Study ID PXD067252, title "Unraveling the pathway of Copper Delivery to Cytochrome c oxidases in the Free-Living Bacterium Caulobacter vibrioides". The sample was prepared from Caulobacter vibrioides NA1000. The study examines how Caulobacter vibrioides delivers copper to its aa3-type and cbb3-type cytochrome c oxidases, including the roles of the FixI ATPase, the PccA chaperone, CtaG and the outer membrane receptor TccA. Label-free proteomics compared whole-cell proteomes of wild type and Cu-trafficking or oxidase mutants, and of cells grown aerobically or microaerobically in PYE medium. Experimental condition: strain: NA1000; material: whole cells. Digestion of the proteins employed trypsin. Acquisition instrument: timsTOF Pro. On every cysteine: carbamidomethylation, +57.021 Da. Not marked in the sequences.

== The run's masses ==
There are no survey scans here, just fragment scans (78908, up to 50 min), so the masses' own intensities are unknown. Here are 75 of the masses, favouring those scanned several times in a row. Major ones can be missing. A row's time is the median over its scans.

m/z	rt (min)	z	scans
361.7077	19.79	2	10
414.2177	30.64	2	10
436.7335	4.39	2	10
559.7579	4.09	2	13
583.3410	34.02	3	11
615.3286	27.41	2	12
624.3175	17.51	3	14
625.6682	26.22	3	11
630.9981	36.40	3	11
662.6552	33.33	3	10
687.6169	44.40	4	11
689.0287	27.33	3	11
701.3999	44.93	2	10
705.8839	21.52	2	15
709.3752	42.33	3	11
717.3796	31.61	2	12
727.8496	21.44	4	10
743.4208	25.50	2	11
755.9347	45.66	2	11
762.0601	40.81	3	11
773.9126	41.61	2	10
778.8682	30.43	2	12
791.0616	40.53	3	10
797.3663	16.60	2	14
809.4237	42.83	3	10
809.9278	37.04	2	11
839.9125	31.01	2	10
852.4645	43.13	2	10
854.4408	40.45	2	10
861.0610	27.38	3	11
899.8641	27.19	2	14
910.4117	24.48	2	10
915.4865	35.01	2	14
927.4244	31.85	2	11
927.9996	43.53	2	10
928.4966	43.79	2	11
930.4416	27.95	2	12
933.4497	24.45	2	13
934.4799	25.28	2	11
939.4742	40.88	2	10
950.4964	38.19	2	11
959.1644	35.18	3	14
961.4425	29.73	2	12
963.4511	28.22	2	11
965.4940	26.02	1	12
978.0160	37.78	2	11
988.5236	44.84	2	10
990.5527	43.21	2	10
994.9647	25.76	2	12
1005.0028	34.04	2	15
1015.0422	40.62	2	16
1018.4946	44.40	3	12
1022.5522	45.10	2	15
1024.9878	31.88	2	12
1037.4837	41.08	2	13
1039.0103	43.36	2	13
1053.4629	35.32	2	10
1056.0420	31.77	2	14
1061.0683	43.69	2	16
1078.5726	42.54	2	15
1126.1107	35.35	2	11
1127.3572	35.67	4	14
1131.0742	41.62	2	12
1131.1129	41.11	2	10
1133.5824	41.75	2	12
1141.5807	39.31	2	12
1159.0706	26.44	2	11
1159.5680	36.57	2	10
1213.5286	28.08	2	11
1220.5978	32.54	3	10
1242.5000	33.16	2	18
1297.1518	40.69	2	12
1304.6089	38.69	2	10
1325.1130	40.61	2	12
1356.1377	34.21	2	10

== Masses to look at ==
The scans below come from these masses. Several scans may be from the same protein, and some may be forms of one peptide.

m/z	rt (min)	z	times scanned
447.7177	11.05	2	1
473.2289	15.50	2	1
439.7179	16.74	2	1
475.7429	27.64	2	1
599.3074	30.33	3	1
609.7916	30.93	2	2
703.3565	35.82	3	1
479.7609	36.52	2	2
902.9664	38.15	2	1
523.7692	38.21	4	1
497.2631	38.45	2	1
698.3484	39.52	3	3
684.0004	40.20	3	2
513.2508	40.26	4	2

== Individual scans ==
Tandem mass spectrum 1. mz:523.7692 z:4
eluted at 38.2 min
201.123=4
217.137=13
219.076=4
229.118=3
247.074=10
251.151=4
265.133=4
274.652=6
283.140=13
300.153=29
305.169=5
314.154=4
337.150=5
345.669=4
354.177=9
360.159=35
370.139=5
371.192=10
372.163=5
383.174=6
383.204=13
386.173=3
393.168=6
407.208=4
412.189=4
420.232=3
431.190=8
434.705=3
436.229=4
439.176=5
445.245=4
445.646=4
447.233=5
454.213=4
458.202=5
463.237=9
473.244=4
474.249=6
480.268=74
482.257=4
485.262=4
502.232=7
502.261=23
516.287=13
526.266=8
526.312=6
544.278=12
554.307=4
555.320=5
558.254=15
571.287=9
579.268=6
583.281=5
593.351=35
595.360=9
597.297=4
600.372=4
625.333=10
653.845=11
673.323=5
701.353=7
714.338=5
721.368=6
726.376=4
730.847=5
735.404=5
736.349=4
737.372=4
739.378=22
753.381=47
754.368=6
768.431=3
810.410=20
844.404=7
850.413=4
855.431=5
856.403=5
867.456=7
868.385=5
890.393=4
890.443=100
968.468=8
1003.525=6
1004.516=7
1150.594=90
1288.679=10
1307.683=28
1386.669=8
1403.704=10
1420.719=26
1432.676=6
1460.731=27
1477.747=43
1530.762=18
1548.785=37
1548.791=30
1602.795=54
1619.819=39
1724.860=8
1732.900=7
Putative peptide: LMDLAAGNGVFLHCLPAHR 0.99
Source protein: Ornithine carbamoyltransferase (argF, Q9A653)
What each peak is: 201.123 -> int DL-CO, 217.137 -> a2, 229.118 -> int DL, 247.074 -> int MD, 251.151 -> int LH, 300.153 -> int DLA, 360.159 -> b3, 371.192 -> int DLAA, 436.229 -> y11^3, 445.245 -> a4, 463.237 -> y4-NH3, 473.244 -> b4, 474.249 -> y12^3, 480.268 -> y4, 502.261 -> y8^2, 516.287 -> a5, 526.266 -> b5-H2O, 544.278 -> b5, 593.351 -> y5, 597.297 -> b6-H2O, 625.333 -> y10^2, 653.845 -> y11^2, 736.349 -> y6-NH3, 739.378 -> y13^2, 753.381 -> y6, 810.410 -> y15^2, 855.431 -> b16^2, 890.443 -> y7, 1003.525 -> y8, 1150.594 -> y9, 1403.704 -> y12-NH3, 1420.719 -> y12, 1460.731 -> y13-NH3, 1477.747 -> y13, 1548.785 -> y14, 1602.795 -> y15-NH3, 1619.819 -> y15, 1732.900 -> y16

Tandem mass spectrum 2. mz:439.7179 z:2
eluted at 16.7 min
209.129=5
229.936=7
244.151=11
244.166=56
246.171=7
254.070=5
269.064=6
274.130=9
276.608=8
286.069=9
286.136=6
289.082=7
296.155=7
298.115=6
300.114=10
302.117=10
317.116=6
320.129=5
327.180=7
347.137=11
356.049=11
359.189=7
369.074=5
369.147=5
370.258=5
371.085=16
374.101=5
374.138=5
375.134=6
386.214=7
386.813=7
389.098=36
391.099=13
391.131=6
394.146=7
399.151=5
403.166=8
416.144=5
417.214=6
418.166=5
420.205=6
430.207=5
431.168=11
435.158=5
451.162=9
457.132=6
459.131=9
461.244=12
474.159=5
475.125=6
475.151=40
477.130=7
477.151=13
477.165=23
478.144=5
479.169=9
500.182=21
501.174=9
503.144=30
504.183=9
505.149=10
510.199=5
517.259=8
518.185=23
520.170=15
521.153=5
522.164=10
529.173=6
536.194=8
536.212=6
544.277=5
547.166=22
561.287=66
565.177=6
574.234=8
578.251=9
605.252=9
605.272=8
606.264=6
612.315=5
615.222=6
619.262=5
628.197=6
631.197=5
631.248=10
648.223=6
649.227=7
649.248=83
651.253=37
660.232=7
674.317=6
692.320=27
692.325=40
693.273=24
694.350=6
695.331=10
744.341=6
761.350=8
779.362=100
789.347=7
Putative peptide: VSMTTDPK 0.99
Source protein: Ornithine carbamoyltransferase (argF, Q9A653)
What each peak is: 244.166 -> y2, 302.117 -> int SMT-H2O, 320.129 -> int SMT, 359.189 -> y3, 561.287 -> y5, 674.317 -> y6-H2O, 692.325 -> y6, 761.350 -> y7-H2O, 779.362 -> y7

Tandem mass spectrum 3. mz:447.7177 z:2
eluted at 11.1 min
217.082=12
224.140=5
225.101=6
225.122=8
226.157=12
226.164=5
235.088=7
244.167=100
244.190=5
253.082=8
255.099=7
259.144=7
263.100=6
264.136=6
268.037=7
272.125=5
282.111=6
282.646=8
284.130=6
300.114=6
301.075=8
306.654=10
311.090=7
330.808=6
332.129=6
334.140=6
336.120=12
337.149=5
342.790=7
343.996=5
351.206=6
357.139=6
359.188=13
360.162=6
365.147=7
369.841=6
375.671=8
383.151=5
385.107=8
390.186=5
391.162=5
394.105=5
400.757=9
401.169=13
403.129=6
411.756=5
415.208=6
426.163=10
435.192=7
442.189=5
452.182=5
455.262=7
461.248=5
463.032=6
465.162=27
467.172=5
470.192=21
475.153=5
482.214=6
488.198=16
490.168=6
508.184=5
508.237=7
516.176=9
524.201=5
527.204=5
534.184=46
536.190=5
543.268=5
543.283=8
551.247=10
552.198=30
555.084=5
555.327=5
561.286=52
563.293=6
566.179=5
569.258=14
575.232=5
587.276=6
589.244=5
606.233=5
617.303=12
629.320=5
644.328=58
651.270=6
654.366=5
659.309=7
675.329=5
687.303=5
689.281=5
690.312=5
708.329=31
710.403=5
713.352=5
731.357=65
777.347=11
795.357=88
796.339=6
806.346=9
Relative to scan 2, the neutral mass is about 16.00 Da heavier. The peaks in common include scan 2's y2, y3 and y5. Moved by the same mass: scan 2's y6 to 708.329, y7 to 795.357.
Putative peptide: VSM(ox)TTDPK 0.99
Source protein: Ornithine carbamoyltransferase (argF, Q9A653)
What each peak is: 226.157 -> y2-H2O, 244.167 -> y2, 334.140 -> b3, 336.120 -> int SM(ox)T, 359.188 -> y3, 435.192 -> b4, 543.283 -> y5-H2O, 561.286 -> y5, 644.328 -> y6-CH4SO, 651.270 -> b6, 690.312 -> y6-H2O, 708.329 -> y6, 731.357 -> y7-CH4SO, 777.347 -> y7-H2O, 795.357 -> y7

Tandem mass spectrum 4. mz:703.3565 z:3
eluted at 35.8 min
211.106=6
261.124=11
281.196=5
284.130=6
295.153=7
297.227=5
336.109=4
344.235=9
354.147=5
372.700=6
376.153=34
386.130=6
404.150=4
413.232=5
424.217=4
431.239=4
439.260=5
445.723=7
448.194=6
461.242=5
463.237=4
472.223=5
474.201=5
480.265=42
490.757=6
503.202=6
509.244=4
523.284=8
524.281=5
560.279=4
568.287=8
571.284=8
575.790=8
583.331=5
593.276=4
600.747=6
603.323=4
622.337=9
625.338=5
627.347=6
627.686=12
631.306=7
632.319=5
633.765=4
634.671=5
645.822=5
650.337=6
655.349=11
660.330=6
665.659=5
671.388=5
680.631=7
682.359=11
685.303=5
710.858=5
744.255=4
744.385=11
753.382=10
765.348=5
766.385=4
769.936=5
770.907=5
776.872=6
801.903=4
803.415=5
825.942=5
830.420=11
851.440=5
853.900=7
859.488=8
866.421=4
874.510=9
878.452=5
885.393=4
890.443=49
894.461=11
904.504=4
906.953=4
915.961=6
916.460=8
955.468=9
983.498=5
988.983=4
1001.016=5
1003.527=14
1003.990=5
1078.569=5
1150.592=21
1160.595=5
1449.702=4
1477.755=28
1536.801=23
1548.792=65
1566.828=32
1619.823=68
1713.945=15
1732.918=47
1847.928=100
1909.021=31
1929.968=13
Against scan 1, the neutral mass is about 16.00 Da heavier. Recurring here: that scan's y7, y8, y9, y10^2, y13, y14, y15 and y16. Shifted by that mass: scan 1's b3 to 376.153, b5 to 560.279.
Putative peptide: LM(ox)DLAAGNGVFLHCLPAHR 0.99
Source protein: Ornithine carbamoyltransferase (argF, Q9A653)
What each peak is: 261.124 -> b2, 295.153 -> y2-NH3, 376.153 -> b3, 445.723 -> y7^2, 463.237 -> y4-NH3, 480.265 -> y4, 560.279 -> b5, 575.790 -> y9^2, 625.338 -> y10^2, 631.306 -> b6, 665.659 -> y18^3, 710.858 -> y12^2, 753.382 -> y6, 766.385 -> y14-NH3^2, 801.903 -> y15-NH3^2, 890.443 -> y7, 915.961 -> y17-NH3^2, 916.460 -> y17-NH3^2 iso1, 988.983 -> y18-H2O^2, 1003.527 -> y8, 1150.592 -> y9, 1477.755 -> y13, 1548.792 -> y14, 1619.823 -> y15, 1732.918 -> y16, 1847.928 -> y17

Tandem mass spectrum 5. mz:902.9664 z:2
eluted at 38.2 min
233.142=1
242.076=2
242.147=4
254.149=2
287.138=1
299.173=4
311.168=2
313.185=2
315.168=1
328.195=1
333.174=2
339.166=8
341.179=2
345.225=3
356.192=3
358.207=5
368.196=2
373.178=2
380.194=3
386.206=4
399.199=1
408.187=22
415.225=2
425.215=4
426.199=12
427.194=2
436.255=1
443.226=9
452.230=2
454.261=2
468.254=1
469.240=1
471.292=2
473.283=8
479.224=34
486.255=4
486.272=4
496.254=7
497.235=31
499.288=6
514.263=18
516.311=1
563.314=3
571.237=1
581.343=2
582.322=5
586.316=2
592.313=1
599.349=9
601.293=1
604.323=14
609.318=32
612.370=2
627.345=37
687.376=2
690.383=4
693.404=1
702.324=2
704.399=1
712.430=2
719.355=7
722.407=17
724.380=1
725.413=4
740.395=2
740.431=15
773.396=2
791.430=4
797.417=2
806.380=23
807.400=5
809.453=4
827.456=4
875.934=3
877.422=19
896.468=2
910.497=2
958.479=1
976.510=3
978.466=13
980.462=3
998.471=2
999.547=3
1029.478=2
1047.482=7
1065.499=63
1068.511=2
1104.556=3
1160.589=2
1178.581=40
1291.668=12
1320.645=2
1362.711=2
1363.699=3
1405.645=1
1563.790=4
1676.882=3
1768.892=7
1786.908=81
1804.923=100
Putative peptide: QLGGSAIISTASDMQLGR 0.99
Source protein: Ornithine carbamoyltransferase (argF, Q9A653)
What each peak is: 242.147 -> b2, 299.173 -> b3, 315.168 -> int LGGS, 328.195 -> y3-NH3, 339.166 -> b4-NH3, 345.225 -> y3, 356.192 -> b4, 425.215 -> b5-H2O, 426.199 -> b5-NH3, 443.226 -> b5, 473.283 -> y4, 496.254 -> b6-H2O, 497.235 -> b6-NH3, 514.263 -> b6, 599.349 -> a7, 604.323 -> y5, 627.345 -> b7, 702.324 -> y6-NH3, 712.430 -> a8, 719.355 -> y6, 740.431 -> b8, 773.396 -> y16-H2O^2, 806.380 -> y7, 809.453 -> b9-H2O, 827.456 -> b9, 877.422 -> y8, 910.497 -> b10-H2O, 978.466 -> y9, 999.547 -> b11, 1047.482 -> y10-H2O, 1065.499 -> y10, 1160.589 -> y11-H2O, 1178.581 -> y11, 1291.668 -> y12, 1362.711 -> y13, 1563.790 -> y16, 1676.882 -> y17, 1804.923 -> parent
Probably co-isolated: GSDLLSEQGQTPLFDAK, charge 2, m/z 903.45; its peaks: 333.174 -> y3, 486.255 -> b5, 690.383 -> y6, 791.430 -> y7, 976.510 -> y9, 1320.645 -> y12

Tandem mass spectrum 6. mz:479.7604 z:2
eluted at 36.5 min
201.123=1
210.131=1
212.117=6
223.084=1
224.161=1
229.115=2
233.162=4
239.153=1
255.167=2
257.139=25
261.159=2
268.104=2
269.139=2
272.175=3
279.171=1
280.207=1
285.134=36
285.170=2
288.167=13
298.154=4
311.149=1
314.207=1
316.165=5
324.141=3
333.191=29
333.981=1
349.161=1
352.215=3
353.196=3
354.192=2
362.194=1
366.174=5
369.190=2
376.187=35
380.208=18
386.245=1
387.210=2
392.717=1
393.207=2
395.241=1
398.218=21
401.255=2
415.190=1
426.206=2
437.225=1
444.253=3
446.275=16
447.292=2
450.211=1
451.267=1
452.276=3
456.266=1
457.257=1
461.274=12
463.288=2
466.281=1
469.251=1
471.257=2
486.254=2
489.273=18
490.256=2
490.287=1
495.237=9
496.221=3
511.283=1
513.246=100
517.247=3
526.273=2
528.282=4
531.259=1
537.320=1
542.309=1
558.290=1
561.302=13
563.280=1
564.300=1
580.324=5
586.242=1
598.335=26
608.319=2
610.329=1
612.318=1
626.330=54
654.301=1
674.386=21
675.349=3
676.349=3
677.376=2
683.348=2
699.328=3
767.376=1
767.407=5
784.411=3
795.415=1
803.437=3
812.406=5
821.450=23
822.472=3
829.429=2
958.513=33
Putative peptide: HFIDLWK 0.99
Source protein: Ornithine carbamoyltransferase (argF, Q9A653)
What each peak is: 233.162 -> int FI-CO, 257.139 -> a2, 261.159 -> int FI, 285.134 -> b2, 316.165 -> y2-NH3, 333.191 -> y2, 376.187 -> int FID, 380.208 -> b3-H2O, 398.218 -> b3, 446.275 -> y3, 489.273 -> int FIDL, 495.237 -> b4-H2O, 513.246 -> b4, 528.282 -> int IDLW, 561.302 -> y4, 598.335 -> a5, 608.319 -> b5-H2O, 626.330 -> b5, 674.386 -> y5, 784.411 -> a6, 803.437 -> y6-H2O, 812.406 -> b6, 821.450 -> y6, 958.513 -> parent

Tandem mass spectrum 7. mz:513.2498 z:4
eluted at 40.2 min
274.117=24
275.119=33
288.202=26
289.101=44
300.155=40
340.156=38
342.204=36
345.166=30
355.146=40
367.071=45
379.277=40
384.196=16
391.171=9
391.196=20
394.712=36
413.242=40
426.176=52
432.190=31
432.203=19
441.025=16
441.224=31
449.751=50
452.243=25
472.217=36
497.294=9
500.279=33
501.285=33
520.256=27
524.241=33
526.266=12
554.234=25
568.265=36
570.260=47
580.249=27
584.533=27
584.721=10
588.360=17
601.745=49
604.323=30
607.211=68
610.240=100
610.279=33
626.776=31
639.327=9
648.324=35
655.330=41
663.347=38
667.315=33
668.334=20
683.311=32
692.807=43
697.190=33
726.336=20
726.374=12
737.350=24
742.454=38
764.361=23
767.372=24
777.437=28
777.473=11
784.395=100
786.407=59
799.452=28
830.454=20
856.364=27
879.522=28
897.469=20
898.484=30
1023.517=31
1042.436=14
Putative peptide: SHPCQIMADILTIEEHR 0.90
Source protein: Ornithine carbamoyltransferase (argF, Q9A653)
What each peak is: 441.224 -> y3, 568.265 -> b10-H2O^2, 570.260 -> y4, 610.240 -> b5, 655.330 -> y11-H2O^2, 767.372 -> y6-NH3, 784.395 -> y6, 897.469 -> y7

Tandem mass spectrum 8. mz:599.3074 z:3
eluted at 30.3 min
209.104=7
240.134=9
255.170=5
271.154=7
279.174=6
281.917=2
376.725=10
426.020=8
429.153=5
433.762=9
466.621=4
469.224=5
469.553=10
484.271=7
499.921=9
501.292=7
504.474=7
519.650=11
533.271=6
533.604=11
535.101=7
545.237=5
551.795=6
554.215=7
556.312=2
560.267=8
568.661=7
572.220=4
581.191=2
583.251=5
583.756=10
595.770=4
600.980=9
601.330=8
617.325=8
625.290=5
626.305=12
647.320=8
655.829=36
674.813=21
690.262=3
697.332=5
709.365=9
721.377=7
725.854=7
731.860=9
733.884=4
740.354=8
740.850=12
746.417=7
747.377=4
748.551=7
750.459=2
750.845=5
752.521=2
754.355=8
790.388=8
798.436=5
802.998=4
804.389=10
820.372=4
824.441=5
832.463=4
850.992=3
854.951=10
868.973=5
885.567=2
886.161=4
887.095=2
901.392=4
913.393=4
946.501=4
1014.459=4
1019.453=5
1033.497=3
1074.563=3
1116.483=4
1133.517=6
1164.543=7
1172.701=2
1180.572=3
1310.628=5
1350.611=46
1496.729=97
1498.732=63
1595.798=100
Putative peptide: SLVWDEAENRIHAQK 0.90
Source protein: Ornithine carbamoyltransferase (argF, Q9A653)
What each peak is: 376.725 -> y6^2, 647.320 -> y11-NH3^2, 655.829 -> y11^2, 725.854 -> b12^2, 740.354 -> y12-NH3^2, 740.850 -> y12-NH3^2 iso1, 854.951 -> y14^2, 1310.628 -> y11, 1496.729 -> y12, 1595.798 -> y13

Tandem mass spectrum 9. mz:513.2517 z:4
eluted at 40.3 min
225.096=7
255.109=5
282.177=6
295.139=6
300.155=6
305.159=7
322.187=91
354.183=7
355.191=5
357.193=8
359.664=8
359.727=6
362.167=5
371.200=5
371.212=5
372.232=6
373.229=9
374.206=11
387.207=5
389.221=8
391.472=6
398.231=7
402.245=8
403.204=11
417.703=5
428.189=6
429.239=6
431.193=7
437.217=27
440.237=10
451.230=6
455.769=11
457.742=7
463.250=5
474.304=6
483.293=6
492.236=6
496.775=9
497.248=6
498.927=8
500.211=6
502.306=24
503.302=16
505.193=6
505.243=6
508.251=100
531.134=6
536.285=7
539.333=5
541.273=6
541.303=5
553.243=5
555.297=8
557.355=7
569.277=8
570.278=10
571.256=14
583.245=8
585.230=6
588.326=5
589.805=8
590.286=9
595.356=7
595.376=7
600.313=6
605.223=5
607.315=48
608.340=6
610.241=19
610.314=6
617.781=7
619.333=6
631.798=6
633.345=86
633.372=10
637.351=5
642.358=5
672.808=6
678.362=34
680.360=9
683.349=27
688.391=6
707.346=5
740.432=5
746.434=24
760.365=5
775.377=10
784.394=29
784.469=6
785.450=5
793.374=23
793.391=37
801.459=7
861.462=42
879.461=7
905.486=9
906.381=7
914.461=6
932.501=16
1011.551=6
Putative peptide: SHPCQIMADILTIEEHR 0.90
Source protein: Ornithine carbamoyltransferase (argF, Q9A653)
What each peak is: 225.096 -> b2, 362.167 -> b6^2, 440.237 -> y7-H2O^2, 496.775 -> y8-H2O^2, 553.243 -> y4-NH3, 610.241 -> b5, 683.349 -> y5, 784.394 -> y6, 879.461 -> y7-H2O
Probably co-isolated: KPYLMIDAVADFR, charge 3, m/z 513.60; its peaks: 322.187 -> y2, 389.221 -> b3, 437.217 -> y3, 502.306 -> b4, 508.251 -> y4, 633.345 -> b5, 678.362 -> y6

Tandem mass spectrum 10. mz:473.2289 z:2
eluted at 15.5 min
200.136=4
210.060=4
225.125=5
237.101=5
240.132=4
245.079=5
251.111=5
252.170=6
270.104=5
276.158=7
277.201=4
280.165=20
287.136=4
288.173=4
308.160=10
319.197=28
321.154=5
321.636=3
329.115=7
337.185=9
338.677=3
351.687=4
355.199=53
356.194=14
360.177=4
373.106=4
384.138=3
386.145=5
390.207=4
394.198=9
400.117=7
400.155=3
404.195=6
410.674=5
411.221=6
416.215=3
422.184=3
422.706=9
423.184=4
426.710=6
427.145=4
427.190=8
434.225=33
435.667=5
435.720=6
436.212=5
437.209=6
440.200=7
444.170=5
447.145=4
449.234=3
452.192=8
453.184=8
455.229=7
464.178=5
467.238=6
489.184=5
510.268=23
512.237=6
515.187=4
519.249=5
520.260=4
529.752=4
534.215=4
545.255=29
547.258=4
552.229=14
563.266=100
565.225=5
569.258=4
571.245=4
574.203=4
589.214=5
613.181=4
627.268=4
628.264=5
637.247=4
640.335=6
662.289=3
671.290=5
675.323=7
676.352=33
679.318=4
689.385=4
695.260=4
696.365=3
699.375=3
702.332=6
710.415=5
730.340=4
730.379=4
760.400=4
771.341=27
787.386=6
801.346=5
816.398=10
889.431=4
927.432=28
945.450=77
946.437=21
Putative peptide: GET(-h2o)IEDTAK 0.55 or GE(-h2o)TIEDTAK 0.35
Source protein: Ornithine carbamoyltransferase (argF, Q9A653)
What each peak is, taking the likeliest candidate: 270.104 -> b3, 319.197 -> y3, 338.677 -> y6^2, 416.215 -> y4-H2O, 434.225 -> y4, 435.720 -> y8-H2O^2, 436.212 -> y8-NH3^2, 512.237 -> b5, 545.255 -> y5-H2O, 563.266 -> y5, 627.268 -> b6, 676.352 -> y6, 945.450 -> parent

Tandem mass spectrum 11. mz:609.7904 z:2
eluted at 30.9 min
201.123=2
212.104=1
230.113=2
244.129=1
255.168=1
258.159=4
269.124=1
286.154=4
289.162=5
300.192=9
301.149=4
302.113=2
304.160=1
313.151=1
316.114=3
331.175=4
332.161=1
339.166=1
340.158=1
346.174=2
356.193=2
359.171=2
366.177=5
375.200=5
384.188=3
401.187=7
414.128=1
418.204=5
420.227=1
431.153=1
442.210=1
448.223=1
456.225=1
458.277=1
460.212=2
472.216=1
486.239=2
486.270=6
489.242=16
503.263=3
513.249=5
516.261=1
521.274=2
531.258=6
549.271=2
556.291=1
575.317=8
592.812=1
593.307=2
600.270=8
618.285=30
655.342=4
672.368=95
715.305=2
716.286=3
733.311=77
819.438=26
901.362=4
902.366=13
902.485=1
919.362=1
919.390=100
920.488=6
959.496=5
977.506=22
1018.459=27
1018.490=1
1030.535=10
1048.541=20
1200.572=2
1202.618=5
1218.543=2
Against scan 8, this peptide measures about 577.33 Da lighter. Moved by the same mass: that scan's y11 to 733.311 (y6 here), y12 to 919.390 (y7 here), y13 to 1018.459 (y8 here).
Putative peptide: SLVWDEAENR 0.99
Source protein: Ornithine carbamoyltransferase (argF, Q9A653)
What each peak is: 201.123 -> b2, 258.159 -> int VW-CO, 286.154 -> int VW, 289.162 -> y2, 300.192 -> b3, 302.113 -> int WD, 316.114 -> int DEA, 418.204 -> y3, 431.153 -> int WDE, 458.277 -> a4, 472.216 -> y4-NH3, 486.270 -> b4, 489.242 -> y4, 600.270 -> y5-H2O, 618.285 -> y5, 715.305 -> y6-H2O, 716.286 -> y6-NH3, 733.311 -> y6, 902.366 -> y7-NH3, 919.390 -> y7, 1018.459 -> y8

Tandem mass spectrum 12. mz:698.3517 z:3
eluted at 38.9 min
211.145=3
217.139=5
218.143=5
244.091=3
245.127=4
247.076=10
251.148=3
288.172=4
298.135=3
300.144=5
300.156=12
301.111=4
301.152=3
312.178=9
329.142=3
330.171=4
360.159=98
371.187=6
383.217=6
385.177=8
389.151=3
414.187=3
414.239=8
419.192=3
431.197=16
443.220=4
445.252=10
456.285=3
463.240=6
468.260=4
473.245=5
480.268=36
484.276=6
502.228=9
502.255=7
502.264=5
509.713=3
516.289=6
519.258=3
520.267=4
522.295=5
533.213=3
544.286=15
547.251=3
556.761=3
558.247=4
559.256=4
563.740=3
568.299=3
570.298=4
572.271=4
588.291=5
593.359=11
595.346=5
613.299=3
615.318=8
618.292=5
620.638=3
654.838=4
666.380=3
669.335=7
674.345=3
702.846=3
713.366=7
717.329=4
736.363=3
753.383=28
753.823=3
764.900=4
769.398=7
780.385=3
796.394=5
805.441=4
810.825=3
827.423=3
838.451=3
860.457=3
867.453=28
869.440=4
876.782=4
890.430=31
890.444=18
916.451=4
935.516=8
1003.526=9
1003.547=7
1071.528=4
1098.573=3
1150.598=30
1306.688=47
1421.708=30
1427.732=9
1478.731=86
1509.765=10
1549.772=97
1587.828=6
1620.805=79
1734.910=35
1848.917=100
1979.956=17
Relative to scan 1, this peptide measures about 0.99 Da heavier. Shared peaks include that scan's b5, y4, y5, y6, y7, y8, y8^2 and y9. Shifted by that mass: scan 1's y12 to 1421.708, y13 to 1478.731, y14 to 1549.772, y15 to 1620.805.
Putative peptide: LMDLAAGN(deam)GVFLHCLPAHR 0.99
Source protein: Ornithine carbamoyltransferase (argF, Q9A653)
What each peak is: 211.145 -> int LP, 217.139 -> a2, 244.091 -> int AGN(deam), 247.076 -> int MD, 300.156 -> int DLA, 312.178 -> y2, 360.159 -> b3, 383.217 -> y3, 419.192 -> int N(deam)GVF, 431.197 -> int MDLA, 445.252 -> a4, 463.240 -> y4-NH3, 473.245 -> b4, 480.268 -> y4, 502.264 -> y8^2, 516.289 -> a5, 544.286 -> b5, 558.247 -> int FLHC, 593.359 -> y5, 615.318 -> b6, 702.846 -> y12-NH3^2, 736.363 -> y6-NH3, 753.383 -> y6, 867.453 -> y16^2, 890.444 -> y7, 916.451 -> y17-NH3^2, 1003.526 -> y8, 1150.598 -> y9, 1306.688 -> y11, 1421.708 -> y12, 1478.731 -> y13, 1549.772 -> y14, 1620.805 -> y15, 1848.917 -> y17, 1979.956 -> y18

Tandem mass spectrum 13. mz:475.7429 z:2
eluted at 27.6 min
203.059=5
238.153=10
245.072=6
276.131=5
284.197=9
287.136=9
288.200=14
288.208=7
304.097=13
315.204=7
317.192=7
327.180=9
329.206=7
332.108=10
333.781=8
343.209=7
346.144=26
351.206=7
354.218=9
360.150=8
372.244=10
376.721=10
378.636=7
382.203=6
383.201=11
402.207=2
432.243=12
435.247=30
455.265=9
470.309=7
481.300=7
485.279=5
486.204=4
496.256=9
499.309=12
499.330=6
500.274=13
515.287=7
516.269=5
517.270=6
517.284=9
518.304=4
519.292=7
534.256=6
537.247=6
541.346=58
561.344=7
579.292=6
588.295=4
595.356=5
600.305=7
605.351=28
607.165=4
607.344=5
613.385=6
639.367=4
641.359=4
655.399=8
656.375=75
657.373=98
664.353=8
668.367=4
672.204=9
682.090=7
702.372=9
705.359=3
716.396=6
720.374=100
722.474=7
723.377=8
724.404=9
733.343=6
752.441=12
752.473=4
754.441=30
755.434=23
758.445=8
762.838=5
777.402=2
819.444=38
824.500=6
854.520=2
Putative peptide: MVDAVM(ox)IR 0.99
Source protein: Ornithine carbamoyltransferase (argF, Q9A653)
What each peak is: 288.200 -> y2, 346.144 -> b3, 435.247 -> y3, 470.309 -> y4-CH4SO, 517.284 -> y4-NH3, 541.346 -> y5-CH4SO, 605.351 -> y5, 656.375 -> y6-CH4SO, 702.372 -> y6-H2O, 720.374 -> y6, 819.444 -> y7

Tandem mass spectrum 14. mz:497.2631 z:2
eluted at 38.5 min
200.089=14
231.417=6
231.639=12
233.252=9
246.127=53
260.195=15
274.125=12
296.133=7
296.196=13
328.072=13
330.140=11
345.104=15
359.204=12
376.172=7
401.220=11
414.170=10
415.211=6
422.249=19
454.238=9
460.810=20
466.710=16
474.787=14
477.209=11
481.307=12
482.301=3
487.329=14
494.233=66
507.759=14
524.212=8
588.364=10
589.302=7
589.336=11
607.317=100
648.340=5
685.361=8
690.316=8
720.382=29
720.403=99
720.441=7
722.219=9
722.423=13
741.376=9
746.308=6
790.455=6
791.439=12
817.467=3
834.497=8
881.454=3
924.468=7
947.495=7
Putative peptide: CILLFDGR 0.90
Source protein: DNA polymerase III, chi subunit (CCNA_01764, A0A0H3C8Z4)
What each peak is: 246.127 -> a2, 274.125 -> b2, 330.140 -> y3-NH3, 359.204 -> a3, 477.209 -> y4-NH3, 487.329 -> int ILLF, 494.233 -> y4, 589.302 -> y5-H2O, 607.317 -> y5, 720.403 -> y6

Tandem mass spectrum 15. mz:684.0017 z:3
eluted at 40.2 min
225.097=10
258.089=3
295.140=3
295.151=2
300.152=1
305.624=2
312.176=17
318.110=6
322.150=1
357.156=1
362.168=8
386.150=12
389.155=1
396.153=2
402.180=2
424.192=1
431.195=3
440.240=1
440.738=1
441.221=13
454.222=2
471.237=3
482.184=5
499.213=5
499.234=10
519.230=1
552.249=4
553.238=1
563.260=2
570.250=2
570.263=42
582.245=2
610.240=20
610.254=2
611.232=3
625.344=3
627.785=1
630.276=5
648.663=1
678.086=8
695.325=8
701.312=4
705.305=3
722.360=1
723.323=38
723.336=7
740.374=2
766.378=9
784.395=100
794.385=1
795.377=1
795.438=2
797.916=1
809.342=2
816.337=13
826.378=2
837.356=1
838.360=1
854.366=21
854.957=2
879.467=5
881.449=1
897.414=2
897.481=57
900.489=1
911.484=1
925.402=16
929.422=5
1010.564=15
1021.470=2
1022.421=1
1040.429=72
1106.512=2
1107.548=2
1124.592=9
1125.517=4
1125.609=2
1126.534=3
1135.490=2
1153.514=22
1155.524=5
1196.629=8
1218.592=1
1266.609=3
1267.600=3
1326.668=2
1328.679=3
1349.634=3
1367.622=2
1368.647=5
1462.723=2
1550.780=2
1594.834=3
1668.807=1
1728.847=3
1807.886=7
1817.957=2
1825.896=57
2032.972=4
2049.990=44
The same neutral mass as scan 9, at another charge and at about the same time. The peaks in common include that scan's b2, b5, b6^2 and y6.
Putative peptide: SHPCQIMADILTIEEHR 0.99
Source protein: Ornithine carbamoyltransferase (argF, Q9A653)
What each peak is: 225.097 -> b2, 258.089 -> int PC, 295.151 -> y2-NH3, 305.624 -> b5^2, 312.176 -> y2, 318.110 -> int MAD, 322.150 -> b3, 362.168 -> b6^2, 386.150 -> int PCQ, 396.153 -> int EEH, 402.180 -> int CQI, 424.192 -> y3-NH3, 431.195 -> int IMAD, 440.240 -> y7-H2O^2, 440.738 -> y7-H2O^2 iso1, 441.221 -> y3, 482.184 -> b4, 499.234 -> int PCQI, 552.249 -> y4-H2O, 553.238 -> y4-NH3, 570.263 -> y4, 582.245 -> a5, 610.240 -> b5, 630.276 -> int PCQIM, 701.312 -> int PCQIMA, 723.323 -> b6, 766.378 -> y6-H2O, 784.395 -> y6, 854.366 -> b7, 879.467 -> y7-H2O, 897.481 -> y7, 925.402 -> b8, 1010.564 -> y8, 1022.421 -> b9-H2O, 1040.429 -> b9, 1125.517 -> a10, 1153.514 -> b10, 1196.629 -> y10, 1266.609 -> b11, 1349.634 -> b12-H2O, 1462.723 -> b13-H2O, 1728.847 -> y14, 1807.886 -> y15-H2O, 1825.896 -> y15, 2049.990 -> parent

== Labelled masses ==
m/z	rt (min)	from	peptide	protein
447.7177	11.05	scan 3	VSM(ox)TTDPK	argF
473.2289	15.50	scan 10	GET(-h2o)IEDTAK (site uncertain)	argF
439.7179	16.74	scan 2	VSMTTDPK	argF
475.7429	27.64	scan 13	MVDAVM(ox)IR	argF
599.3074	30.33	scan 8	SLVWDEAENRIHAQK	argF
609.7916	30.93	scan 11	SLVWDEAENR	argF
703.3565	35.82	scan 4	LM(ox)DLAAGNGVFLHCLPAHR	argF
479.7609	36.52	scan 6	HFIDLWK	argF
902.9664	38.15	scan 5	QLGGSAIISTASDMQLGR	argF
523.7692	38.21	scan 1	LMDLAAGNGVFLHCLPAHR	argF
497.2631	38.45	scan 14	CILLFDGR	DNA polymerase III, chi subunit (A0A0H3C8Z4)
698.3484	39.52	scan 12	LMDLAAGN(deam)GVFLHCLPAHR	argF
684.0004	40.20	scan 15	SHPCQIMADILTIEEHR	argF
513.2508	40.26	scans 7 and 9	SHPCQIMADILTIEEHR	argF

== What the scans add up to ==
- Scans 1, 2, 3, 4, 5, 6, 7, 8, 9, 10, 11, 12, 13 and 15: 9 peptides of Ornithine carbamoyltransferase (argF, Q9A653). These scans cover residues 6-12, 72-98, 103-110, 136-152, 209-216, 254-272 and 286-300 of its 311 residues.